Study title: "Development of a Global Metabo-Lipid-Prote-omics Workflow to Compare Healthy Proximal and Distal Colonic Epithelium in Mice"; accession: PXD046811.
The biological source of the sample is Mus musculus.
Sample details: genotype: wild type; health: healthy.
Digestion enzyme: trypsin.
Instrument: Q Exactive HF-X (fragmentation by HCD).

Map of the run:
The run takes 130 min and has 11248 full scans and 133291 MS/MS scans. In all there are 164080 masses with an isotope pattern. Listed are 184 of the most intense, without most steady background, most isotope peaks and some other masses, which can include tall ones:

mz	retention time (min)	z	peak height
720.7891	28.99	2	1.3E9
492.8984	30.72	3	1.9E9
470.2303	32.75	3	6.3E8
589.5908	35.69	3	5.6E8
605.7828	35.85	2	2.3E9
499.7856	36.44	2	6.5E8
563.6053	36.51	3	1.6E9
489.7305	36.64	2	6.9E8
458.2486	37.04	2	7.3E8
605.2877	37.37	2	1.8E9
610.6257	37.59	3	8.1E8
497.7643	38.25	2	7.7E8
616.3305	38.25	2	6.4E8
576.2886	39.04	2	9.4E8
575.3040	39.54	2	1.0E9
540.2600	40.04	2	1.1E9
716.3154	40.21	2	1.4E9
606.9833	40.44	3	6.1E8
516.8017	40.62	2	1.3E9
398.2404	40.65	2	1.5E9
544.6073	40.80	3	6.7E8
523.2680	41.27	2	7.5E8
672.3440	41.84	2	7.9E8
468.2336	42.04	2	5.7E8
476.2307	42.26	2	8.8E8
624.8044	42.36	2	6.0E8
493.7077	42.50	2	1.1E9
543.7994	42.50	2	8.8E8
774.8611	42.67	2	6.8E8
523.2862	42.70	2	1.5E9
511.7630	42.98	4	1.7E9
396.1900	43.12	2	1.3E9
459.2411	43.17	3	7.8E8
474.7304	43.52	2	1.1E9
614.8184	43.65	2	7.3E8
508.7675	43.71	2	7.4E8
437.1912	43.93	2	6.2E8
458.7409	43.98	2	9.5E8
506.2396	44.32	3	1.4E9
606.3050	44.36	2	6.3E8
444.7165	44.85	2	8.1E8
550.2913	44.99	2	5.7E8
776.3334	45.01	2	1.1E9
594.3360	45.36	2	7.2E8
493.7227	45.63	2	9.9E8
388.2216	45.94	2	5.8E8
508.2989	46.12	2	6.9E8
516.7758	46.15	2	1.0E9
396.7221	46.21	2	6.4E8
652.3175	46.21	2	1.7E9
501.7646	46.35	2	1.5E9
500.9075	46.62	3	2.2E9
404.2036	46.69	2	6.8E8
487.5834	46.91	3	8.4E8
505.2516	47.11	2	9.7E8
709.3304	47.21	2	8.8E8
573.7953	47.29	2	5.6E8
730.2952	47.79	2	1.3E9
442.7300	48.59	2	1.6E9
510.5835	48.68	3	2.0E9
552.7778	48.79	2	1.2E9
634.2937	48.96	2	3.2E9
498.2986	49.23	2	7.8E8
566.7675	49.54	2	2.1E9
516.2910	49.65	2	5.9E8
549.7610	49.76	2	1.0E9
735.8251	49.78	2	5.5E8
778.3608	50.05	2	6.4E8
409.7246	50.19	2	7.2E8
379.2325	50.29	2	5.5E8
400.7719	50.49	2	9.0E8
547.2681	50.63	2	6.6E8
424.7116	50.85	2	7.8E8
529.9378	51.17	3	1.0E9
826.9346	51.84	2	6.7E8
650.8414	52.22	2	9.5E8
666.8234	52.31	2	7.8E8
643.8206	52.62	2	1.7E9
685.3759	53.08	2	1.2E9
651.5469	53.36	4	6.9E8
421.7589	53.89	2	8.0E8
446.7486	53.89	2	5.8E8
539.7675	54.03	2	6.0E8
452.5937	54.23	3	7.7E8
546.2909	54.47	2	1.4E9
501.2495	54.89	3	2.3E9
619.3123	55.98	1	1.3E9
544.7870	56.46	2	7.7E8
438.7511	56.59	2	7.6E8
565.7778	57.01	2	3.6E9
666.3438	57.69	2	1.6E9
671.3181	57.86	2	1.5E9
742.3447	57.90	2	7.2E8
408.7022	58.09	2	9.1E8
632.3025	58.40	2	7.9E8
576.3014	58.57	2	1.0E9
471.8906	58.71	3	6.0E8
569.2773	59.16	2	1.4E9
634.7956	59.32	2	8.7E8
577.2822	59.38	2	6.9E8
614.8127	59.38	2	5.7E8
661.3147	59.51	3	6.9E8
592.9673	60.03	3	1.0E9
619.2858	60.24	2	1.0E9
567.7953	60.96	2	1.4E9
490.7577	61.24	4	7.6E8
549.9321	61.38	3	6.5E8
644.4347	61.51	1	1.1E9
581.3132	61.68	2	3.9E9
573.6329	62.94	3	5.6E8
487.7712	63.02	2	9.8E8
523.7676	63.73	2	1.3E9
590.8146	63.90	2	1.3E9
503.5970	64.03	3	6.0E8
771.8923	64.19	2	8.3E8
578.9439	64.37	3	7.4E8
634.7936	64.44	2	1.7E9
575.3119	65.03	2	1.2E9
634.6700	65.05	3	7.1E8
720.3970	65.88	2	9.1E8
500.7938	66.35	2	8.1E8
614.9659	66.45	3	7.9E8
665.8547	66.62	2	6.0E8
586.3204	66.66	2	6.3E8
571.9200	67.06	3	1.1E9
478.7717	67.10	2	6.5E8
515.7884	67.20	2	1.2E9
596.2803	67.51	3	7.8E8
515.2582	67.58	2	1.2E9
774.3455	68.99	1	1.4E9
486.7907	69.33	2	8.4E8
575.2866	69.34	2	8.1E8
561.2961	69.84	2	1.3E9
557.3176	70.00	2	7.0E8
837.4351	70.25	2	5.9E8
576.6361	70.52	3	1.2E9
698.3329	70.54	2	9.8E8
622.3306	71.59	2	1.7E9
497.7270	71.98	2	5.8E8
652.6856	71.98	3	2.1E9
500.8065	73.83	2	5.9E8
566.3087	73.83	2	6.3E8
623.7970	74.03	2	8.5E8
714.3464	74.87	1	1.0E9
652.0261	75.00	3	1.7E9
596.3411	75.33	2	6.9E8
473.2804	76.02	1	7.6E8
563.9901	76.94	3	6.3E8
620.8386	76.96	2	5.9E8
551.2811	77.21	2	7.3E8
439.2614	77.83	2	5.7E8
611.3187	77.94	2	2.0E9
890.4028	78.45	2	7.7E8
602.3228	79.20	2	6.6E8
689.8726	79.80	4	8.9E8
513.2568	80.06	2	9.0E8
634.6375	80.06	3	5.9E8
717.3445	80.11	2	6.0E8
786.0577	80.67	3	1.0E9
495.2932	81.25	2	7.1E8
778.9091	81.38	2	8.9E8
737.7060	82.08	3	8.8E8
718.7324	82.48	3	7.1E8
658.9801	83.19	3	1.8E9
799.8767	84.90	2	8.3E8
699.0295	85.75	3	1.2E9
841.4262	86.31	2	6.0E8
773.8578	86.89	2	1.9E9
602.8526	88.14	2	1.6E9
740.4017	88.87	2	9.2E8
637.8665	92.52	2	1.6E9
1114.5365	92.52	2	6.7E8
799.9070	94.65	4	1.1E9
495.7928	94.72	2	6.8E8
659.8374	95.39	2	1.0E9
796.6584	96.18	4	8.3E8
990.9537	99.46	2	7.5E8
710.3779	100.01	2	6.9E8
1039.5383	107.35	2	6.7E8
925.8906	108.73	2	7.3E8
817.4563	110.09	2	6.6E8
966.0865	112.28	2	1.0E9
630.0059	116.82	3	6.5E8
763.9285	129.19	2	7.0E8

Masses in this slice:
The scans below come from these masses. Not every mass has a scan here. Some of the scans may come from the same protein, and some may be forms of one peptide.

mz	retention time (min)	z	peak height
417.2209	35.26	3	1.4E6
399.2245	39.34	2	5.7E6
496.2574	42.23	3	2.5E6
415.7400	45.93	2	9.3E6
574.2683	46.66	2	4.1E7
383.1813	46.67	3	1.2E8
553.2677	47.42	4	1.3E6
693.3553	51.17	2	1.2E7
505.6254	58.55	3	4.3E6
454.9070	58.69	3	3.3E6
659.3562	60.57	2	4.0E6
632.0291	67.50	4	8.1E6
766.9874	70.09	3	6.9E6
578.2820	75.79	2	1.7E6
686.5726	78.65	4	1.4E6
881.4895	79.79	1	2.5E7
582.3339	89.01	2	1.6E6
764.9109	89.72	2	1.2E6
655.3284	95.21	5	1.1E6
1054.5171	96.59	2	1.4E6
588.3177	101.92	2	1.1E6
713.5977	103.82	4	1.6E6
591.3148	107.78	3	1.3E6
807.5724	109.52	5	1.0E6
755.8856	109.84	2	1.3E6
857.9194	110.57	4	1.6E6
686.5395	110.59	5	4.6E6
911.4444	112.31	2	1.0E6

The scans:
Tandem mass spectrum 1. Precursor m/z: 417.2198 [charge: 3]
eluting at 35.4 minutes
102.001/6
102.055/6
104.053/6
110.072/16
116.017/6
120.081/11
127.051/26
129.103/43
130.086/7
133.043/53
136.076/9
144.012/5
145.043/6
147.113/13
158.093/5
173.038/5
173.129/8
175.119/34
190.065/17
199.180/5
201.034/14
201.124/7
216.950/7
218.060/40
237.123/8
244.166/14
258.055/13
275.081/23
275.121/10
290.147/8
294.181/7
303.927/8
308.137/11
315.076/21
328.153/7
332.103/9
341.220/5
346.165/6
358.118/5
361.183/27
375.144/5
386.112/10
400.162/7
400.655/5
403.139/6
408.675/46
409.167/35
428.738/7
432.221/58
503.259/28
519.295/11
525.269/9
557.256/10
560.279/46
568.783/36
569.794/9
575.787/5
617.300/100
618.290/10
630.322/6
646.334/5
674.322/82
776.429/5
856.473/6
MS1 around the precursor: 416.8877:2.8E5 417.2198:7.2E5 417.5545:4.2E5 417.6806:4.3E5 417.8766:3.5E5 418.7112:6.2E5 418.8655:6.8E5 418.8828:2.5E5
Fragment matches:
y1-H2O	129.103
y10²⁺	568.783
y1	147.113
imm(F)	120.081
y4	519.295
y9²⁺	525.269
a2	173.129
y2	294.181
y1-NH3	130.086
b2	201.124
imm(E)	102.055
y5-H2O	630.322
y6	776.429
Ranking: {"ISGSEKEPQFK": "99%"}

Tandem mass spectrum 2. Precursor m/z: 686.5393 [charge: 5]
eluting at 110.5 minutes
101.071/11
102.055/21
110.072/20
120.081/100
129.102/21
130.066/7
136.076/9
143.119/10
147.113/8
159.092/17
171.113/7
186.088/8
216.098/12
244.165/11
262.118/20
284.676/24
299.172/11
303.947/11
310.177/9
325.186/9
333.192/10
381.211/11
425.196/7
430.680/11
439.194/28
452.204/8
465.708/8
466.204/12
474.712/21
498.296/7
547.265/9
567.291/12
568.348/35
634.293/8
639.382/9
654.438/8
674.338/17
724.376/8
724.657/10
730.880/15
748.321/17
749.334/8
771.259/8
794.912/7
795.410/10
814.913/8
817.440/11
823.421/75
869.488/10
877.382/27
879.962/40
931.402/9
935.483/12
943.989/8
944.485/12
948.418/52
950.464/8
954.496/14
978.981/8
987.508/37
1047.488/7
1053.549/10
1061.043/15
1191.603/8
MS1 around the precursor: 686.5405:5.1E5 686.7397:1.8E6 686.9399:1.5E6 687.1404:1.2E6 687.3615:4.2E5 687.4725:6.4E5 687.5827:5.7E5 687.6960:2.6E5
Fragment matches:
imm(F)	120.081
y13²⁺	823.421
b8	948.418
y14²⁺	879.962
y16²⁺	987.508
b7²⁺	439.194
b7	877.382
y1-H2O	129.102
imm(E)	102.055
b8²⁺	474.712
int GGF	262.118
imm(H)	110.072
imm(W)	159.092
y10²⁺	674.338
y17²⁺	1061.043
y11²⁺	730.880
y7	954.496
b8-NH3²⁺	466.204
int SQ	216.098
y15-NH3²⁺	935.483
y15²⁺ iso1	944.485
y4	567.291
imm(Q)	101.071
y3	381.211
y6	817.440
b7-NH3²⁺	430.680
int QIG	299.172
int AV-CO	143.119
y12²⁺ iso1	795.410
y2	310.177
imm(Y)	136.076
b4	547.265
b5	634.293
int GQ	186.088
y1	147.113
y13-NH3²⁺	814.913
y15²⁺	943.989
b8-H2O²⁺	465.708
y20²⁺	1191.603
b9	1047.488
y12²⁺	794.912
int AV	171.113
Ranking: {"FRQDSNEAVGGFFSQIGQLYMVHHLWAYK": "99%"}

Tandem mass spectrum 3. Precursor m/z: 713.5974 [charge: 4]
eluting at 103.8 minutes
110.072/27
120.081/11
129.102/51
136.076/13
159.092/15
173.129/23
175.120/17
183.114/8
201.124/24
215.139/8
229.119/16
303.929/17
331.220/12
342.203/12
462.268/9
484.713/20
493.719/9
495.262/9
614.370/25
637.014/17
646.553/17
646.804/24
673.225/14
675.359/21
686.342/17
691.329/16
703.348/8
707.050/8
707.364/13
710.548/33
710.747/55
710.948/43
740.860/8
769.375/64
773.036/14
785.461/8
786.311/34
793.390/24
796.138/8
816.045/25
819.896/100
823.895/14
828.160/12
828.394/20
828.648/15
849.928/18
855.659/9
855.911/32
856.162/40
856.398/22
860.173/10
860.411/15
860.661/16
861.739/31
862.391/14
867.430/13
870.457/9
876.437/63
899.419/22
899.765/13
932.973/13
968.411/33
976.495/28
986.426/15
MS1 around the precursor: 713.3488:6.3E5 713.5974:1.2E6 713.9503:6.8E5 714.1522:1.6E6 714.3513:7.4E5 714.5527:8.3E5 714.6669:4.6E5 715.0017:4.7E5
Fragment matches:
y14²⁺	819.896
y13²⁺	769.375
y15²⁺	876.437
b7	786.311
b9-H2O	968.411
y17²⁺	976.495
y1	175.120
y11²⁺	691.329
b9	986.426
b6	673.225
imm(Y)	136.076
y15-H2O²⁺	867.430
y16²⁺	932.973
int DIL	342.203
y2	331.220
y8²⁺	495.262
y12²⁺	740.860
Ranking: {"C[Carbamidomethyl]PQGDDILSILTGVNYDVSNKDDRR with an M+1 precursor": "99%"}

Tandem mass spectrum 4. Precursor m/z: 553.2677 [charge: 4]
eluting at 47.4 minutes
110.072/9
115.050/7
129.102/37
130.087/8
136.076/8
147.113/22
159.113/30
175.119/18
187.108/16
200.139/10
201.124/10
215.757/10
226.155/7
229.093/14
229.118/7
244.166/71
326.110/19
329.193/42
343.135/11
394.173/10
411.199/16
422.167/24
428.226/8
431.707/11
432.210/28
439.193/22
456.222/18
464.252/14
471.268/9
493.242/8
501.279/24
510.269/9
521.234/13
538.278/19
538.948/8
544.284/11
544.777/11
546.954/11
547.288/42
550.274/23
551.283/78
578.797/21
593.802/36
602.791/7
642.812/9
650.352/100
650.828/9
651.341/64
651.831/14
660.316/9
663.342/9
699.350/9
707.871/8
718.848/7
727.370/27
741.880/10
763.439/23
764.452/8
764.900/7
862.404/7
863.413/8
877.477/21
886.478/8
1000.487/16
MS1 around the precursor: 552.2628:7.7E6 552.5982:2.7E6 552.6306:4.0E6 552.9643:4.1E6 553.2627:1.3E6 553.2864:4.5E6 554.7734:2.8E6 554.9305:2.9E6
Fragment matches:
y1-H2O	129.102
b6	550.274
y1	147.113
y14³⁺	521.234
y12²⁺	660.316
imm(H)	110.072
imm(Y)	136.076
y1-NH3	130.087
y8	886.478
y11²⁺	602.791
Ranking: {"GAHVNAVNQN[Deamidated]GC[Carbamidomethyl]TPLHYAASK": "55%"}

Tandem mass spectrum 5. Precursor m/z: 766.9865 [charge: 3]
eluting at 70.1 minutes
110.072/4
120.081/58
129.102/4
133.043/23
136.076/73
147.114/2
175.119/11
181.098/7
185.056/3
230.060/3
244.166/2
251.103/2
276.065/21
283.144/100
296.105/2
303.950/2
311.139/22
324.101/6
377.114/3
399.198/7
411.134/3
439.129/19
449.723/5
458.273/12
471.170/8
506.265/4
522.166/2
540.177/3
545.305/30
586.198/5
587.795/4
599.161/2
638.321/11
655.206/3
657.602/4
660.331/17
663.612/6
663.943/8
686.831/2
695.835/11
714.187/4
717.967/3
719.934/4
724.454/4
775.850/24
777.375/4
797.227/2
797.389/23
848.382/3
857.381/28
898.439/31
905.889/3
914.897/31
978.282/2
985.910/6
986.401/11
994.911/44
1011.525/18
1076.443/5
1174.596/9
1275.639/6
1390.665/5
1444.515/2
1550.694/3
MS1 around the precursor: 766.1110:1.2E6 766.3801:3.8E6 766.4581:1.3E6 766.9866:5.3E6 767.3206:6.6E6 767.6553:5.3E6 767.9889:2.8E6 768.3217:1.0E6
Fragment matches:
a2	283.144
imm(Y)	136.076
imm(F)	120.081
y16²⁺	994.911
y8	898.439
y15²⁺	914.897
y5	545.305
y14²⁺	857.381
y13²⁺	775.850
y7	797.389
imm(C(cam))	133.043
b2	311.139
int C[Carbamidomethyl]D	276.065
int YC[Carbamidomethyl]D	439.129
y9	1011.525
y6	660.331
y4	458.273
y11²⁺	638.321
y16-NH3²⁺	986.401
y12²⁺	695.835
y1	175.119
y10	1174.596
b3	471.170
y16³⁺ iso1	663.943
y7²⁺	399.198
y11	1275.639
int YC[Carbamidomethyl]	324.101
y16-H2O²⁺	985.910
y16³⁺	663.612
y12	1390.665
b4	586.198
y17²⁺	1076.443
y8²⁺	449.723
y10²⁺	587.795
imm(H)	110.072
y9²⁺	506.265
y15-H2O²⁺	905.889
y14-H2O²⁺	848.382
int C[Carbamidomethyl]DT	377.114
int YC[Carbamidomethyl]DT	540.177
y17³⁺	717.967
y13	1550.694
int YC[Carbamidomethyl]-CO	296.105
int C[Carbamidomethyl]DYC[Carbamidomethyl]	599.161
y12-H2O²⁺	686.831
Ranking: {"FYC[Carbamidomethyl]DYC[Carbamidomethyl]DTYLTHDSPSVR": "99%"}

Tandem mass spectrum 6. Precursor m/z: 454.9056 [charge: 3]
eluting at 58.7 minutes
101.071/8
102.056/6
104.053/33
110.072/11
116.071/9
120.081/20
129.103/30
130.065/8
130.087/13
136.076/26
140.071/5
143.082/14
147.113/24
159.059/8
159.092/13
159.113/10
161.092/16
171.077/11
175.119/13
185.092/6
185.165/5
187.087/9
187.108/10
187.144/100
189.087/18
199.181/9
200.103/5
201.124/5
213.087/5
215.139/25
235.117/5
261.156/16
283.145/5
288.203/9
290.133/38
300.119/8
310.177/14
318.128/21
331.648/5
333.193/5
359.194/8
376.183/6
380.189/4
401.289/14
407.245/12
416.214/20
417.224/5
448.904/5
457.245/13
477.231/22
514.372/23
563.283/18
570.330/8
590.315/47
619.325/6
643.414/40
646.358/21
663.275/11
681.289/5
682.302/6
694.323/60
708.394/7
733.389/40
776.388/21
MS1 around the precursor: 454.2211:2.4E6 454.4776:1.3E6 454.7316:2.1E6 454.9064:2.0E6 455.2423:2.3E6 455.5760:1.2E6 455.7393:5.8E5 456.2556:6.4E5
Fragment matches:
y1-H2O	129.103
imm(Y)	136.076
y1	147.113
imm(F)	120.081
y2	310.177
y3	457.245
y1-NH3	130.087
b6-NH3	663.275
imm(H)	110.072
y4	570.330
a1	101.071
imm(E)	102.056
b2-NH3	213.087
parent-H2O³⁺	448.904
b6-H2O²⁺	331.648
Ranking: {"QTPHSEIIFYK": "75%"}

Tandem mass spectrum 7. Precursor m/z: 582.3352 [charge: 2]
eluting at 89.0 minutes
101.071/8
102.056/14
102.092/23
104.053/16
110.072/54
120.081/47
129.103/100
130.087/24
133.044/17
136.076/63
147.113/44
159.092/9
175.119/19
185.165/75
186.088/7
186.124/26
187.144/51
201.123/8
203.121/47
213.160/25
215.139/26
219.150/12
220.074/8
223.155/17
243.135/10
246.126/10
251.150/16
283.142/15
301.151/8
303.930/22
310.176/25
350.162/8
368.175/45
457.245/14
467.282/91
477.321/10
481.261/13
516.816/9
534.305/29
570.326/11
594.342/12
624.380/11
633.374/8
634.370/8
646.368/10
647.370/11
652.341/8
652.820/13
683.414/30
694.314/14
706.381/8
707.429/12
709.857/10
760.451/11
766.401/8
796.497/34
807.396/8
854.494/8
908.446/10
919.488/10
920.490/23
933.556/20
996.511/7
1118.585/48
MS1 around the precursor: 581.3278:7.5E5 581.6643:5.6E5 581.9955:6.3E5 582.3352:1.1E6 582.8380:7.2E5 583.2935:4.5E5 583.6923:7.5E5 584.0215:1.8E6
Fragment matches:
y1-H2O	129.103
y7²⁺	467.282
imm(Y)	136.076
imm(H)	110.072
imm(F)	120.081
a2	203.121
b3	368.175
y1	147.113
y6	796.497
y5	683.414
y2	310.176
y1-NH3	130.087
y7	933.556
int HI-CO	223.155
imm(M)	104.053
int HI	251.150
y3	457.245
b4	481.261
b5	594.342
b6	707.429
y4	570.326
int HILL	477.321
y8²⁺	516.816
b7	854.494
b3-H2O	350.162
Ranking: {"MVHILLFYK": "99%"}

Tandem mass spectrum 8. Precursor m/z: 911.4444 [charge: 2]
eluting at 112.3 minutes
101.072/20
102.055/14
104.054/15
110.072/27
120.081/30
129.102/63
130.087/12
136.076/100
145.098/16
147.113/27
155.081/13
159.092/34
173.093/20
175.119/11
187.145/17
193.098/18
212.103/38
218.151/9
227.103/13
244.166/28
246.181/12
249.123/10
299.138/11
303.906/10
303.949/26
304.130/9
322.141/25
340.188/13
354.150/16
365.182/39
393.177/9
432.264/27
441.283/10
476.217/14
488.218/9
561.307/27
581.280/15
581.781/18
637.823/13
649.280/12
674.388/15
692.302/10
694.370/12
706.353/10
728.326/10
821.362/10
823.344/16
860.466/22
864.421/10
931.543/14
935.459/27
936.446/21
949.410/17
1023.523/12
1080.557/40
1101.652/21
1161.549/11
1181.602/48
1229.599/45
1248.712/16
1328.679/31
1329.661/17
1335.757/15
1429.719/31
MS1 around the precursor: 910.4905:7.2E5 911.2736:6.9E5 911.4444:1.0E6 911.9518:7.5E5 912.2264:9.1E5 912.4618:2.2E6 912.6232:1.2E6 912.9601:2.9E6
Fragment matches:
imm(Y)	136.076
y1-H2O	129.102
y9	1181.602
y8	1080.557
a4	365.182
b3-H2O	212.103
imm(W)	159.092
y11	1429.719
y10	1328.679
imm(F)	120.081
y1	147.113
y4	561.307
y3	432.264
int TGY	322.141
y6	860.466
b2	173.093
a2	145.098
y5	674.388
imm(E)	102.055
b5-H2O	476.217
b2-H2O	155.081
y2	246.181
y7	1023.523
y1-NH3	130.087
y11-H2O²⁺	706.353
int TF	249.123
int TGY-H2O	304.130
b4	393.177
Ranking: {"ATGYTFTGYWIEWVK": "99%"}

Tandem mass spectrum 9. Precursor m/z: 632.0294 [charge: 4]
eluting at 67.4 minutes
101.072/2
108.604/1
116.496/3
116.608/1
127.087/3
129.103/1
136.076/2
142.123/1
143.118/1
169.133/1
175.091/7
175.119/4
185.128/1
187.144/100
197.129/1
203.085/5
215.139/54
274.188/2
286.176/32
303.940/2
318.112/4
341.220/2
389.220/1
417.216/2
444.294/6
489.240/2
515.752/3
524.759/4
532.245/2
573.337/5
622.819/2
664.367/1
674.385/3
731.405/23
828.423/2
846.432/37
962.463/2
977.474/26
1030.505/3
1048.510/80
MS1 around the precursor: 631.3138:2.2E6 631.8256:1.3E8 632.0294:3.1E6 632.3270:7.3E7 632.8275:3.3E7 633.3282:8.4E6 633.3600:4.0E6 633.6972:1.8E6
Fragment matches:
y1	175.119
y2	274.188
imm(Y)	136.076
Ranking: {"ILFYC[Carbamidomethyl]DYC[Carbamidomethyl]DTYLTHDSPSVR": "60%"}

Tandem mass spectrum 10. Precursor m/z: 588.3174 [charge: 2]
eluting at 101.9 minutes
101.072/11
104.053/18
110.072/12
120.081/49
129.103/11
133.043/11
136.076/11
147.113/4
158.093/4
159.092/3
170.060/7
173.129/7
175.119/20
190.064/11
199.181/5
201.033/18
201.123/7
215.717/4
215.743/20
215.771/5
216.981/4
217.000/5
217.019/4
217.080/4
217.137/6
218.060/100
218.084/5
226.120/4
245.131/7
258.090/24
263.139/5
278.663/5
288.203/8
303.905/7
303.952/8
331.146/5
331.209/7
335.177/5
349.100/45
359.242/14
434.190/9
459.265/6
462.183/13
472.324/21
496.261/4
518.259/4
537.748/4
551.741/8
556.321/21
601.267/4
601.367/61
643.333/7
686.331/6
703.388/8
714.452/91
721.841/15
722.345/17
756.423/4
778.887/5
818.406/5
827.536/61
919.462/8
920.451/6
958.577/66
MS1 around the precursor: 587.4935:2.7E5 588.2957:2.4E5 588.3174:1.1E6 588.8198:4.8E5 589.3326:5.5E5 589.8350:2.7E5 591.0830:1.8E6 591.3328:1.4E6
Fragment matches:
b2	218.060
y6	714.452
y8	958.577
y5	601.367
y7	827.536
b3	349.100
y4	472.324
y1	175.119
imm(M)	104.053
y3	359.242
b4	462.183
a2	190.064
imm(C(cam))	133.043
a4	434.190
y2	288.203
int ML	245.131
int ML-CO	217.137
y1-NH3	158.093
Ranking: {"GC[Carbamidomethyl]MLIELALR": "99%"}

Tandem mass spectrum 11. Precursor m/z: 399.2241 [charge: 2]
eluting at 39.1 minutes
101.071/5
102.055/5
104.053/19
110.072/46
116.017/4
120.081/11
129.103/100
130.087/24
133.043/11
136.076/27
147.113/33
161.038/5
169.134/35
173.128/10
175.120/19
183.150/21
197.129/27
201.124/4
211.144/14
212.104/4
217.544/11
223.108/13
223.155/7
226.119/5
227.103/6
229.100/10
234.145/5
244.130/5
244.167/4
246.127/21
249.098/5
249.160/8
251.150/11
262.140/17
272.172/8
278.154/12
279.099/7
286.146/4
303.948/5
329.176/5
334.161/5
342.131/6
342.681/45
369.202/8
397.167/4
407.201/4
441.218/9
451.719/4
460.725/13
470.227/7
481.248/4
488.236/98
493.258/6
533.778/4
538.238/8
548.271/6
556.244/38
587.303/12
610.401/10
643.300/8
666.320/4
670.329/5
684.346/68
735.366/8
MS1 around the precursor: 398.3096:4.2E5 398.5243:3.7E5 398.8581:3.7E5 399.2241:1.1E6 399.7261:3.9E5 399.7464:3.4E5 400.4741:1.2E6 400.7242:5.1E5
Fragment matches:
y1-H2O	129.103
y4	488.236
y6²⁺	342.681
y1	147.113
y1-NH3	130.087
a2	183.150
y2	262.140
b2	211.144
y5	587.303
y4-H2O	470.227
int PED	342.131
imm(E)	102.055
y2-H2O	244.130
Ranking: {"IPVPEDK": "99%"}

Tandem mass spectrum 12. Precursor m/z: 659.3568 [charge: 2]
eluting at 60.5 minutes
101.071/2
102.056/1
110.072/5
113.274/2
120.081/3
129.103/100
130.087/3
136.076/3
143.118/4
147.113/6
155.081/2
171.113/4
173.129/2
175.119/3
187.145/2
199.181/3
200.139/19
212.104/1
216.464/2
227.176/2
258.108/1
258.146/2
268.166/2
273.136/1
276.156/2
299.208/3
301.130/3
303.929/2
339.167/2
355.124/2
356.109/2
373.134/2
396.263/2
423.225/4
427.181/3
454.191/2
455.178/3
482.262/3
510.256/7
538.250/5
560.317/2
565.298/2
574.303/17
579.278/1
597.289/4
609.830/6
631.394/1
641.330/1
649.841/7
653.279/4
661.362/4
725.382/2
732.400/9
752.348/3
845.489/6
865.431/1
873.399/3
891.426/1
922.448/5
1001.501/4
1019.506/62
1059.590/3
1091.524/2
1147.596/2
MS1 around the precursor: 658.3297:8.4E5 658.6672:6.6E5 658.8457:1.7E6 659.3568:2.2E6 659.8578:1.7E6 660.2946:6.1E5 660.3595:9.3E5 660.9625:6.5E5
Fragment matches:
y1-H2O	129.103
y9	1019.506
int AK	200.139
y10²⁺	574.303
y9²⁺	510.256
y1	147.113
y8	922.448
y4	538.250
a2	143.118
int PGLVDD	597.289
b2	171.113
y5	653.279
y3	423.225
y9-H2O	1001.501
y1-NH3	130.087
b3	299.208
y6	752.348
imm(F)	120.081
int PGLVD	482.262
y2-H2O	258.146
int PGL	268.166
int PG	155.081
y10-H2O²⁺	565.298
b4	396.263
y10	1147.596
y2	276.156
imm(E)	102.056
y7	865.431
Ranking: {"VAKPGLVDDFEK": "99%"}

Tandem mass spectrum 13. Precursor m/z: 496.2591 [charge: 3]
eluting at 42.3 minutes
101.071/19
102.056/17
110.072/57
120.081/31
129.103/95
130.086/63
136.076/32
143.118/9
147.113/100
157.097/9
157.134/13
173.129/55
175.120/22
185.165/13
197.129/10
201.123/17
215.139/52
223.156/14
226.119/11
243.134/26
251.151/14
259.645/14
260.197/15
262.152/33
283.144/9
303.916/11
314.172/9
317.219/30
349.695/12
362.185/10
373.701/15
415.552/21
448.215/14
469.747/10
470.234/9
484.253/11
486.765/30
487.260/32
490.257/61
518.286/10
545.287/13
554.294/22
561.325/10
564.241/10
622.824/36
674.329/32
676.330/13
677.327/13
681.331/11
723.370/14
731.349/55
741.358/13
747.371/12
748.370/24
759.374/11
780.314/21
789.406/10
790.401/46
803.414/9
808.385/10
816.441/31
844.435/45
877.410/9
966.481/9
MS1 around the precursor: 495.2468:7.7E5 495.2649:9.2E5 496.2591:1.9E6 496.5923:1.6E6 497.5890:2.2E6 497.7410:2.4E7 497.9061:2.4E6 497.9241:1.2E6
Fragment matches:
y1	147.113
y1-H2O	129.103
y1-NH3	130.086
parent-H2O³⁺	490.257
imm(H)	110.072
a2	215.139
y10²⁺	622.824
imm(Y)	136.076
b2	243.134
y9²⁺	554.294
y10³⁺	415.552
imm(Q)	101.071
a1	102.056
b6-H2O²⁺	373.701
b4-H2O²⁺	259.645
y6	723.370
y9-H2O²⁺	545.287
b4-H2O	518.286
y6²⁺	362.185
b7-H2O	803.414
b8-H2O	966.481
Ranking: {"ELHRVEGYIQDK": "90%"}

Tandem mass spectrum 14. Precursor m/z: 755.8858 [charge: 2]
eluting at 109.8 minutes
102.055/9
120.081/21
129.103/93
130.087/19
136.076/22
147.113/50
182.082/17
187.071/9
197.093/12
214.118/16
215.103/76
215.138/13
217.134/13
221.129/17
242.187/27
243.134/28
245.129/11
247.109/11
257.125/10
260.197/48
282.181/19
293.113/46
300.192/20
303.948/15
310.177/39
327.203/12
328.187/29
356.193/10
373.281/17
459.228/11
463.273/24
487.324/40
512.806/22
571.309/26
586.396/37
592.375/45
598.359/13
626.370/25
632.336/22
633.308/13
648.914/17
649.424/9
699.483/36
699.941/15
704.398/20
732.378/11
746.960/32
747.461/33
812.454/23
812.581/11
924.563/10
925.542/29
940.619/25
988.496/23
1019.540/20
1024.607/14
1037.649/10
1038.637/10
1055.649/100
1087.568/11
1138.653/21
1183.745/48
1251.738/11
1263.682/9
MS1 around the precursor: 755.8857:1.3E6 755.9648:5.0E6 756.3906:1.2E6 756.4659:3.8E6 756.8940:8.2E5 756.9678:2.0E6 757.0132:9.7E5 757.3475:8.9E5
Fragment matches:
a2	129.103
y2-H2O	293.113
b11	988.496
imm(Y)	136.076
y1	182.082
b12	1087.568
b5	356.193
imm(E)	102.055
Ranking: {"VGAGAPVYMAAVLEY": "75%"}

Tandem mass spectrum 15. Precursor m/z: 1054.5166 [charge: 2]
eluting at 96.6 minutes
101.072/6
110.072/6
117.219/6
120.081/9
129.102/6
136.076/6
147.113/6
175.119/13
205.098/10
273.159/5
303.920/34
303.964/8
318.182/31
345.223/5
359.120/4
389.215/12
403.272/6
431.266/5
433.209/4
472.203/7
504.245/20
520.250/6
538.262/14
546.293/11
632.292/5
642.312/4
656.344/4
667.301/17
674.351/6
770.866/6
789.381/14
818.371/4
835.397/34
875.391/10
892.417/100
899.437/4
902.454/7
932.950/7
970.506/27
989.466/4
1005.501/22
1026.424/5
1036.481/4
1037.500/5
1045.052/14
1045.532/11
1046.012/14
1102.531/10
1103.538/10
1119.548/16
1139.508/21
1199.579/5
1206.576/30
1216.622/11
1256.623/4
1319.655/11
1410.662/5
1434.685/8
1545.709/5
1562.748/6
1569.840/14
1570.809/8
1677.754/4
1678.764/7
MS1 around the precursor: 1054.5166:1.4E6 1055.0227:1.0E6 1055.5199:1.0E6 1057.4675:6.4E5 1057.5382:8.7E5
Fragment matches:
y8	892.417
y7	835.397
b3	318.182
y11	1206.576
y9	1005.501
y4	504.245
y5	667.301
y10	1119.548
parent-NH3²⁺	1046.012
b7	789.381
y3	389.215
b5	546.293
b11	1216.622
y12	1319.655
b10	1103.538
b2	205.098
y8-NH3	875.391
imm(F)	120.081
y13	1434.685
b8	902.454
int LDQD	472.203
imm(Q)	101.072
y1-H2O	129.102
imm(Y)	136.076
y1	147.113
a4	403.272
y14	1562.748
b6	674.351
y14-NH3	1545.709
b4	431.266
b6-H2O	656.344
y7-NH3	818.371
b12-NH3	1256.623
int DQD	359.120
Ranking: {"FGLLDQDLSNIGPAYDNQK": "99%"}

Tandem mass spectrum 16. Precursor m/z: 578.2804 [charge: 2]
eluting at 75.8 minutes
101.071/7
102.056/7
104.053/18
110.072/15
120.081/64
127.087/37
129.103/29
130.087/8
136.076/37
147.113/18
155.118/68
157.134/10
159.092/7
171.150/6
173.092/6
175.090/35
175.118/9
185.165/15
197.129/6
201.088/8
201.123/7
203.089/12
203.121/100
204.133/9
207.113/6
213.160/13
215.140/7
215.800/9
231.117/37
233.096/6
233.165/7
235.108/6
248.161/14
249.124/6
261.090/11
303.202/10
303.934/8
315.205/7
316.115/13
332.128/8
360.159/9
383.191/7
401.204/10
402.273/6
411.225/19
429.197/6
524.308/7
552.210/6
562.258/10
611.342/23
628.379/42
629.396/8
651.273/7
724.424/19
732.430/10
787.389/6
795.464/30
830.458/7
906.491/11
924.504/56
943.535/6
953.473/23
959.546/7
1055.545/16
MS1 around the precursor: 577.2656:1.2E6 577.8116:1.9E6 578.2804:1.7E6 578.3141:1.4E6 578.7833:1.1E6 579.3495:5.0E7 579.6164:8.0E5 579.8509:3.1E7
Fragment matches:
imm(Y)	136.076
a2	175.090
y1-H2O	129.103
y8	953.473
y1	147.113
imm(M)	104.053
b2	203.089
y3	303.202
y2	204.133
y1-NH3	130.087
imm(W)	159.092
y4	402.273
Ranking: {"AMSDYWVVGK": "99%"}
Probably co-isolated: VMEALSLYTK (2+), giving b2 231.117, y2 248.161, b3 360.159, y3 411.225, y4 524.308, y5 611.342, y6 724.424, y7 795.464, y8 924.504, y9 1055.545

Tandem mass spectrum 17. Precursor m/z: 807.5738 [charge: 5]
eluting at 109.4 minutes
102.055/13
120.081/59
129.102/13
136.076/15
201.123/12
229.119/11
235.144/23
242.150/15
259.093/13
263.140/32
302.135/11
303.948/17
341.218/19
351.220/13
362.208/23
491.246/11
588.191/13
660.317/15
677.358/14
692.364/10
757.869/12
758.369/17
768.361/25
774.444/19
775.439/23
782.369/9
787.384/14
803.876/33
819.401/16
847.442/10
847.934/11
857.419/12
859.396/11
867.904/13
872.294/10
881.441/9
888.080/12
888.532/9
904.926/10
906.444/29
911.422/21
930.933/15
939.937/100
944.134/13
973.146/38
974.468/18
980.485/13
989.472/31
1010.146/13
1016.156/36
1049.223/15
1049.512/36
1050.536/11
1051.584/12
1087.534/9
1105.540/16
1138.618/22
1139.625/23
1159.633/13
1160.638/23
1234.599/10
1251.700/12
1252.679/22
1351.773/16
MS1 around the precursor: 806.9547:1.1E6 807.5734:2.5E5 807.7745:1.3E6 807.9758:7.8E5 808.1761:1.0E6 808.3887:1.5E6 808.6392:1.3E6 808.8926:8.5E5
Fragment matches:
imm(F)	120.081
y25³⁺	973.146
y26³⁺	1016.156
y23³⁺	906.444
imm(Y)	136.076
y20³⁺	787.384
y6²⁺	351.220
b5	588.191
imm(E)	102.055
y24³⁺	944.134
int SDV	302.135
b8-NH3	872.294
Ranking: {"DDNNESDVVESLDEIYHTGTFAQIHEMQDLGDKLR": "60%"}

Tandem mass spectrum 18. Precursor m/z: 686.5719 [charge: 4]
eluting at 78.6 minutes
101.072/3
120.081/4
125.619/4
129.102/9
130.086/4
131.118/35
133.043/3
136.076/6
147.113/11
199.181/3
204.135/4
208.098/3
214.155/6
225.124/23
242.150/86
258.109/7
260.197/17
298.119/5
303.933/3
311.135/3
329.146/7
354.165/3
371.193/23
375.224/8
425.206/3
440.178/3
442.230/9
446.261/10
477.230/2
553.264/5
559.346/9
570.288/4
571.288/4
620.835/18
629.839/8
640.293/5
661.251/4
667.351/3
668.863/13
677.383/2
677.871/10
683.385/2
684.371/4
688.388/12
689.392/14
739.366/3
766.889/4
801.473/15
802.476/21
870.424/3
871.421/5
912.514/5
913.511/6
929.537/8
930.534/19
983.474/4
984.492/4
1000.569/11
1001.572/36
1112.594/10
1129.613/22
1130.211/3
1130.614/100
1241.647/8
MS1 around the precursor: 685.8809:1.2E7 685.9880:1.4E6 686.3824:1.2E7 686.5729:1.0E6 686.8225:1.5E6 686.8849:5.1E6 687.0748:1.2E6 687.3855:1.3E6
Fragment matches:
y1	147.113
y1-H2O	129.102
imm(Y)	136.076
y6	640.293
y15²⁺	766.889
y18²⁺	983.474
y2	204.135
imm(F)	120.081
y1-NH3	130.086
imm(C(cam))	133.043
y7	739.366
y5	477.230
Ranking: {"NKDC[Carbamidomethyl]FIC[Carbamidomethyl]C[Carbamidomethyl]ILSHGDKGVVYGTDGK": "90%"}

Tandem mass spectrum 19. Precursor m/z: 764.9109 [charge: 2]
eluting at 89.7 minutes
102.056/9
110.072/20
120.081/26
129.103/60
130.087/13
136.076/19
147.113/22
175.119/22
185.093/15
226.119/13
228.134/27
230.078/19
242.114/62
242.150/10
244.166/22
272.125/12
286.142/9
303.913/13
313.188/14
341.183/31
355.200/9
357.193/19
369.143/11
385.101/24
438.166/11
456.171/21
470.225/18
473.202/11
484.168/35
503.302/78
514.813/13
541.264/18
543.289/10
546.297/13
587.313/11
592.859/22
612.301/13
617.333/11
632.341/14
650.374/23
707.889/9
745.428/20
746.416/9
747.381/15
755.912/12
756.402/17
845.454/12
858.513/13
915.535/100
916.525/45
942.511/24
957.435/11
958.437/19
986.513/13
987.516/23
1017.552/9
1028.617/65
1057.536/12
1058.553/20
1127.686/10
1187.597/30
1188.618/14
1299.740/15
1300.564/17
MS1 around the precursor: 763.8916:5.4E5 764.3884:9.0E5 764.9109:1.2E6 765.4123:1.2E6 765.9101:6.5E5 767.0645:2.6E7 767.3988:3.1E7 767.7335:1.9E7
Fragment matches:
y8	915.535
y4	503.302
y9	1028.617
y1-H2O	129.103
b5-NH3	484.168
b4-NH3	385.101
y12²⁺	650.374
y1	147.113
y11²⁺	592.859
y6	745.428
int PMK	357.193
b2	230.078
parent-NH3²⁺	756.402
y12	1299.740
y5	632.341
y1-NH3	130.087
y7	858.513
y9²⁺	514.813
int N[Deamidated]GV	272.125
y10	1127.686
imm(E)	102.056
Ranking: {"DNN[Deamidated]GVIGLLEPMKK": "95%"}

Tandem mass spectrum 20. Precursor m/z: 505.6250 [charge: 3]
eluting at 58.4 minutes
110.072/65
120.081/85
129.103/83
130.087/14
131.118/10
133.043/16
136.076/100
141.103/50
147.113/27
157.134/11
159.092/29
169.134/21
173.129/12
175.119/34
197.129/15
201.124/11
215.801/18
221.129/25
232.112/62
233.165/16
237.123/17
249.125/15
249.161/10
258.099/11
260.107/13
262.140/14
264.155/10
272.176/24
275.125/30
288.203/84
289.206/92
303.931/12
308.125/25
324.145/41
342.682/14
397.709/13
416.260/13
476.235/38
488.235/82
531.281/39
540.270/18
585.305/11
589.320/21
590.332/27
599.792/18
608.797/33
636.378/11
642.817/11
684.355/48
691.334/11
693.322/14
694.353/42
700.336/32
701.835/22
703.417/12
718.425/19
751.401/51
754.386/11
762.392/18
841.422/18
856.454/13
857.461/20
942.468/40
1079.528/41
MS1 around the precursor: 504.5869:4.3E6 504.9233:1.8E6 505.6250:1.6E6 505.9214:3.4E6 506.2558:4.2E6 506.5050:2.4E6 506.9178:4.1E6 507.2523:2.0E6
Relative to scan 11, the neutral mass is about 717.42 Da heavier. Shared peaks include scan 11's y1, y2, y4 and y6²⁺.
Fragment matches:
imm(Y)	136.076
y1-H2O	129.103
y4	488.235
y6	684.355
b5	590.332
y1	147.113
b6	718.425
y1-NH3	130.087
y6²⁺	342.682
y2	262.140
b7²⁺	416.260
Ranking: {"KYNALKIPVPEDK": "99%"}

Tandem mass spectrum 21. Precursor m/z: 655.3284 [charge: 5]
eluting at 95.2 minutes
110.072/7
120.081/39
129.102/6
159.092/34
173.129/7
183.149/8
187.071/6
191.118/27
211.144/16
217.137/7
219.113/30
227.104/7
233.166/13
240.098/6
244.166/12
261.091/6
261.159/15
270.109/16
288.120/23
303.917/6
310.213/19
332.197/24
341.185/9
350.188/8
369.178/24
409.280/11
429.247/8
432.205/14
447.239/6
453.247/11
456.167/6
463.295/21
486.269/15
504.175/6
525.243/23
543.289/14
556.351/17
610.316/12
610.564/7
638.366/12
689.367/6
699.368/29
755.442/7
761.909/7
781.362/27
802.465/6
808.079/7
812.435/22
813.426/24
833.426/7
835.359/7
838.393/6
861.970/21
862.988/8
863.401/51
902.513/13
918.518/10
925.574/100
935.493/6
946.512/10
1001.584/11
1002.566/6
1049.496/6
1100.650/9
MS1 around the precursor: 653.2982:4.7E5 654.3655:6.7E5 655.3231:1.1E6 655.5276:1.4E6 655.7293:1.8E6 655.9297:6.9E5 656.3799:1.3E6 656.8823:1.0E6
Fragment matches:
imm(F)	120.081
b2	219.113
y7	699.368
a2	191.118
b3	332.197
y22³⁺	813.426
y15²⁺	812.435
y16²⁺	861.970
y2	244.166
y17²⁺	918.518
y7-H2O²⁺	341.185
y7²⁺	350.188
imm(H)	110.072
y14²⁺	761.909
int MEQD	504.175
y9	935.493
y1-H2O	129.102
Ranking: {"AFLMEQDPENDFLVTSHIHLHVPEGATPK": "90%"}

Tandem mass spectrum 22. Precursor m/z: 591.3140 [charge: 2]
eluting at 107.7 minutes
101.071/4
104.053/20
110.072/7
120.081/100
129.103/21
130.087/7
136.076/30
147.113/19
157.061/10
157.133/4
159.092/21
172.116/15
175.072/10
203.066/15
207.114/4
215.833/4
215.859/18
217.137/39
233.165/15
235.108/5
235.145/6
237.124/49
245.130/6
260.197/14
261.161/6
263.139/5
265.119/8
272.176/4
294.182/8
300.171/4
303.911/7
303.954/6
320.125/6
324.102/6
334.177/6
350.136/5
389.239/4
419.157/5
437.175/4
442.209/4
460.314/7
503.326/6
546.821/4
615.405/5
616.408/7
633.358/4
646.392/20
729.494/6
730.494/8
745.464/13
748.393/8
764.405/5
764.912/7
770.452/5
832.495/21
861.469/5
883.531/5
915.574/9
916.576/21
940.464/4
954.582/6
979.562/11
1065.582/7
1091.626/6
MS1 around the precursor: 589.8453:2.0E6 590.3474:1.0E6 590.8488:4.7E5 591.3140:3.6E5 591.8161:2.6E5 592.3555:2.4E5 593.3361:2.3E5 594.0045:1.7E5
Fragment matches:
imm(F)	120.081
imm(W)	159.092
y7	832.495
y1-H2O	129.103
y5	646.392
y1	147.113
b2	203.066
y2	260.197
y6	745.464
y8	979.562
a2	175.072
y4	460.314
y1-NH3	130.087
int FSV	334.177
b3	350.136
b4-H2O	419.157
Ranking: {"SDFSVWSILK": "99%"}

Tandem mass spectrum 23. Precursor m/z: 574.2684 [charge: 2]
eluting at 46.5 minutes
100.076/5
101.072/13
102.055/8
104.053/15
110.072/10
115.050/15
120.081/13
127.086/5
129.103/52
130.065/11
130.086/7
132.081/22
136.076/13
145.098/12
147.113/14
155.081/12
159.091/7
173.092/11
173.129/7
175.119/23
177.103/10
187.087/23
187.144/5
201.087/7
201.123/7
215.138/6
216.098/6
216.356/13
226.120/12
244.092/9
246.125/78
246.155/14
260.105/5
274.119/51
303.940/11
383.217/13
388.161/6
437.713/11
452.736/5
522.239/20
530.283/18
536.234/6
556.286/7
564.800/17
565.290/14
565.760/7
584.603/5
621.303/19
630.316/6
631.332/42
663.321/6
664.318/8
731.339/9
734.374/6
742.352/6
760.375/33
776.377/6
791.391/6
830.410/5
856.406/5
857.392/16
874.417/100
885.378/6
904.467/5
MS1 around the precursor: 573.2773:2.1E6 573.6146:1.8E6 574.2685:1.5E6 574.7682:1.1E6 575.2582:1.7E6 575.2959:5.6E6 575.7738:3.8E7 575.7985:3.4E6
Fragment matches:
y7	874.417
a2	246.125
b2	274.119
y5	631.332
y6	760.375
y1	175.119
y8-NH3²⁺	522.239
y4	530.283
y7-NH3	857.392
y2	246.155
imm(F)	120.081
y3	383.217
y7²⁺	437.713
imm(H)	110.072
int NE	244.092
imm(E)	102.055
parent-NH3²⁺	565.760
imm(W)	159.091
b3	388.161
int NE-CO	216.098
y7-H2O	856.406
Ranking: {"SWNETFHAR": "99%"}

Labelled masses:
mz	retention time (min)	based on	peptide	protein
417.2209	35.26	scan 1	ISGSEKEPQFK	Ccz1
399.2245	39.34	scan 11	IPVPEDK	Atp5pd
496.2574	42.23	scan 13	ELHRVEGYIQDK	Osbpl2
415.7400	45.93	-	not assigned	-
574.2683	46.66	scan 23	SWNETFHAR	Atp5pd
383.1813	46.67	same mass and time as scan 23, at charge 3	SWNETFHAR	Atp5pd
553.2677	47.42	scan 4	GAHVNAVNQN[Deamidated]GC[Carbamidomethyl]TPLHYAASK (uncertain)	Psmd10, if the peptide is right
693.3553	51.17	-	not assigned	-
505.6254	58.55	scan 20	KYNALKIPVPEDK	Atp5pd
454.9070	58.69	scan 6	QTPHSEIIFYK (uncertain)	Ash2l, if the peptide is right
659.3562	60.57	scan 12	VAKPGLVDDFEK	Atp5pd
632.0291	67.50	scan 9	ILFYC[Carbamidomethyl]DYC[Carbamidomethyl]DTYLTHDSPSVR (uncertain)	a variant or close relative of Snrpc, if the peptide is right
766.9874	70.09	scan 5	FYC[Carbamidomethyl]DYC[Carbamidomethyl]DTYLTHDSPSVR	Snrpc
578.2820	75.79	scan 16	AMSDYWVVGK	Ccz1
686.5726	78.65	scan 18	NKDC[Carbamidomethyl]FIC[Carbamidomethyl]C[Carbamidomethyl]ILSHGDKGVVYGTDGK	Casp8
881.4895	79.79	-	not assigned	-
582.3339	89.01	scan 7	MVHILLFYK	Psmd10
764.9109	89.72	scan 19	DNN[Deamidated]GVIGLLEPMKK	Rcc1
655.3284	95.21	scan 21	AFLMEQDPENDFLVTSHIHLHVPEGATPK	Lonp1
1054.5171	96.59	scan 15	FGLLDQDLSNIGPAYDNQK	Ash2l
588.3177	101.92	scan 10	GC[Carbamidomethyl]MLIELALR	Golph3
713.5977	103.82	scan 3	C[Carbamidomethyl]PQGDDILSILTGVNYDVSNKDDRR with an M+1 precursor	Casp8
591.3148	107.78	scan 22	SDFSVWSILK	Osbpl2
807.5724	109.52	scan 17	DDNNESDVVESLDEIYHTGTFAQIHEMQDLGDKLR (uncertain)	Lonp1, if the peptide is right
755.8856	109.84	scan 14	VGAGAPVYMAAVLEY (uncertain)	Hist2h2aa1 (or a close relative), if the peptide is right
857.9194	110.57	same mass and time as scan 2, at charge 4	FRQDSNEAVGGFFSQIGQLYMVHHLWAYK	a variant or close relative of Nipsnap2
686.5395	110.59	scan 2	FRQDSNEAVGGFFSQIGQLYMVHHLWAYK	a variant or close relative of Nipsnap2
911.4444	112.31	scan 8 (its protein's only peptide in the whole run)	ATGYTFTGYWIEWVK	IgM heavy chain VDJ region (X5J5N1) (rests on one peptide)

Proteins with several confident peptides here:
- Scans 1 and 16: 2 peptides of Vacuolar fusion protein CCZ1 homolog (Ccz1, Q8C1Y8). These scans cover residues 365-375 and 431-440 of its 480 residues.
- Scans 3 and 18: 2 peptides of Caspase-8 (Casp8, O89110). These scans cover residues 308-331 and 435-459 of its 480 residues.
- Scans 11, 12, 20 and 23: 4 peptides of ATP synthase peripheral stalk subunit d, mitochondrial (Atp5pd, Q9DCX2). These scans cover residues 33-41 and 61-85 of its 161 residues.
- Scans 13 and 22: 2 peptides of Oxysterol-binding protein-related protein 2 (Osbpl2, Q8BX94). These scans cover residues 72-81 and 279-290 of its 484 residues.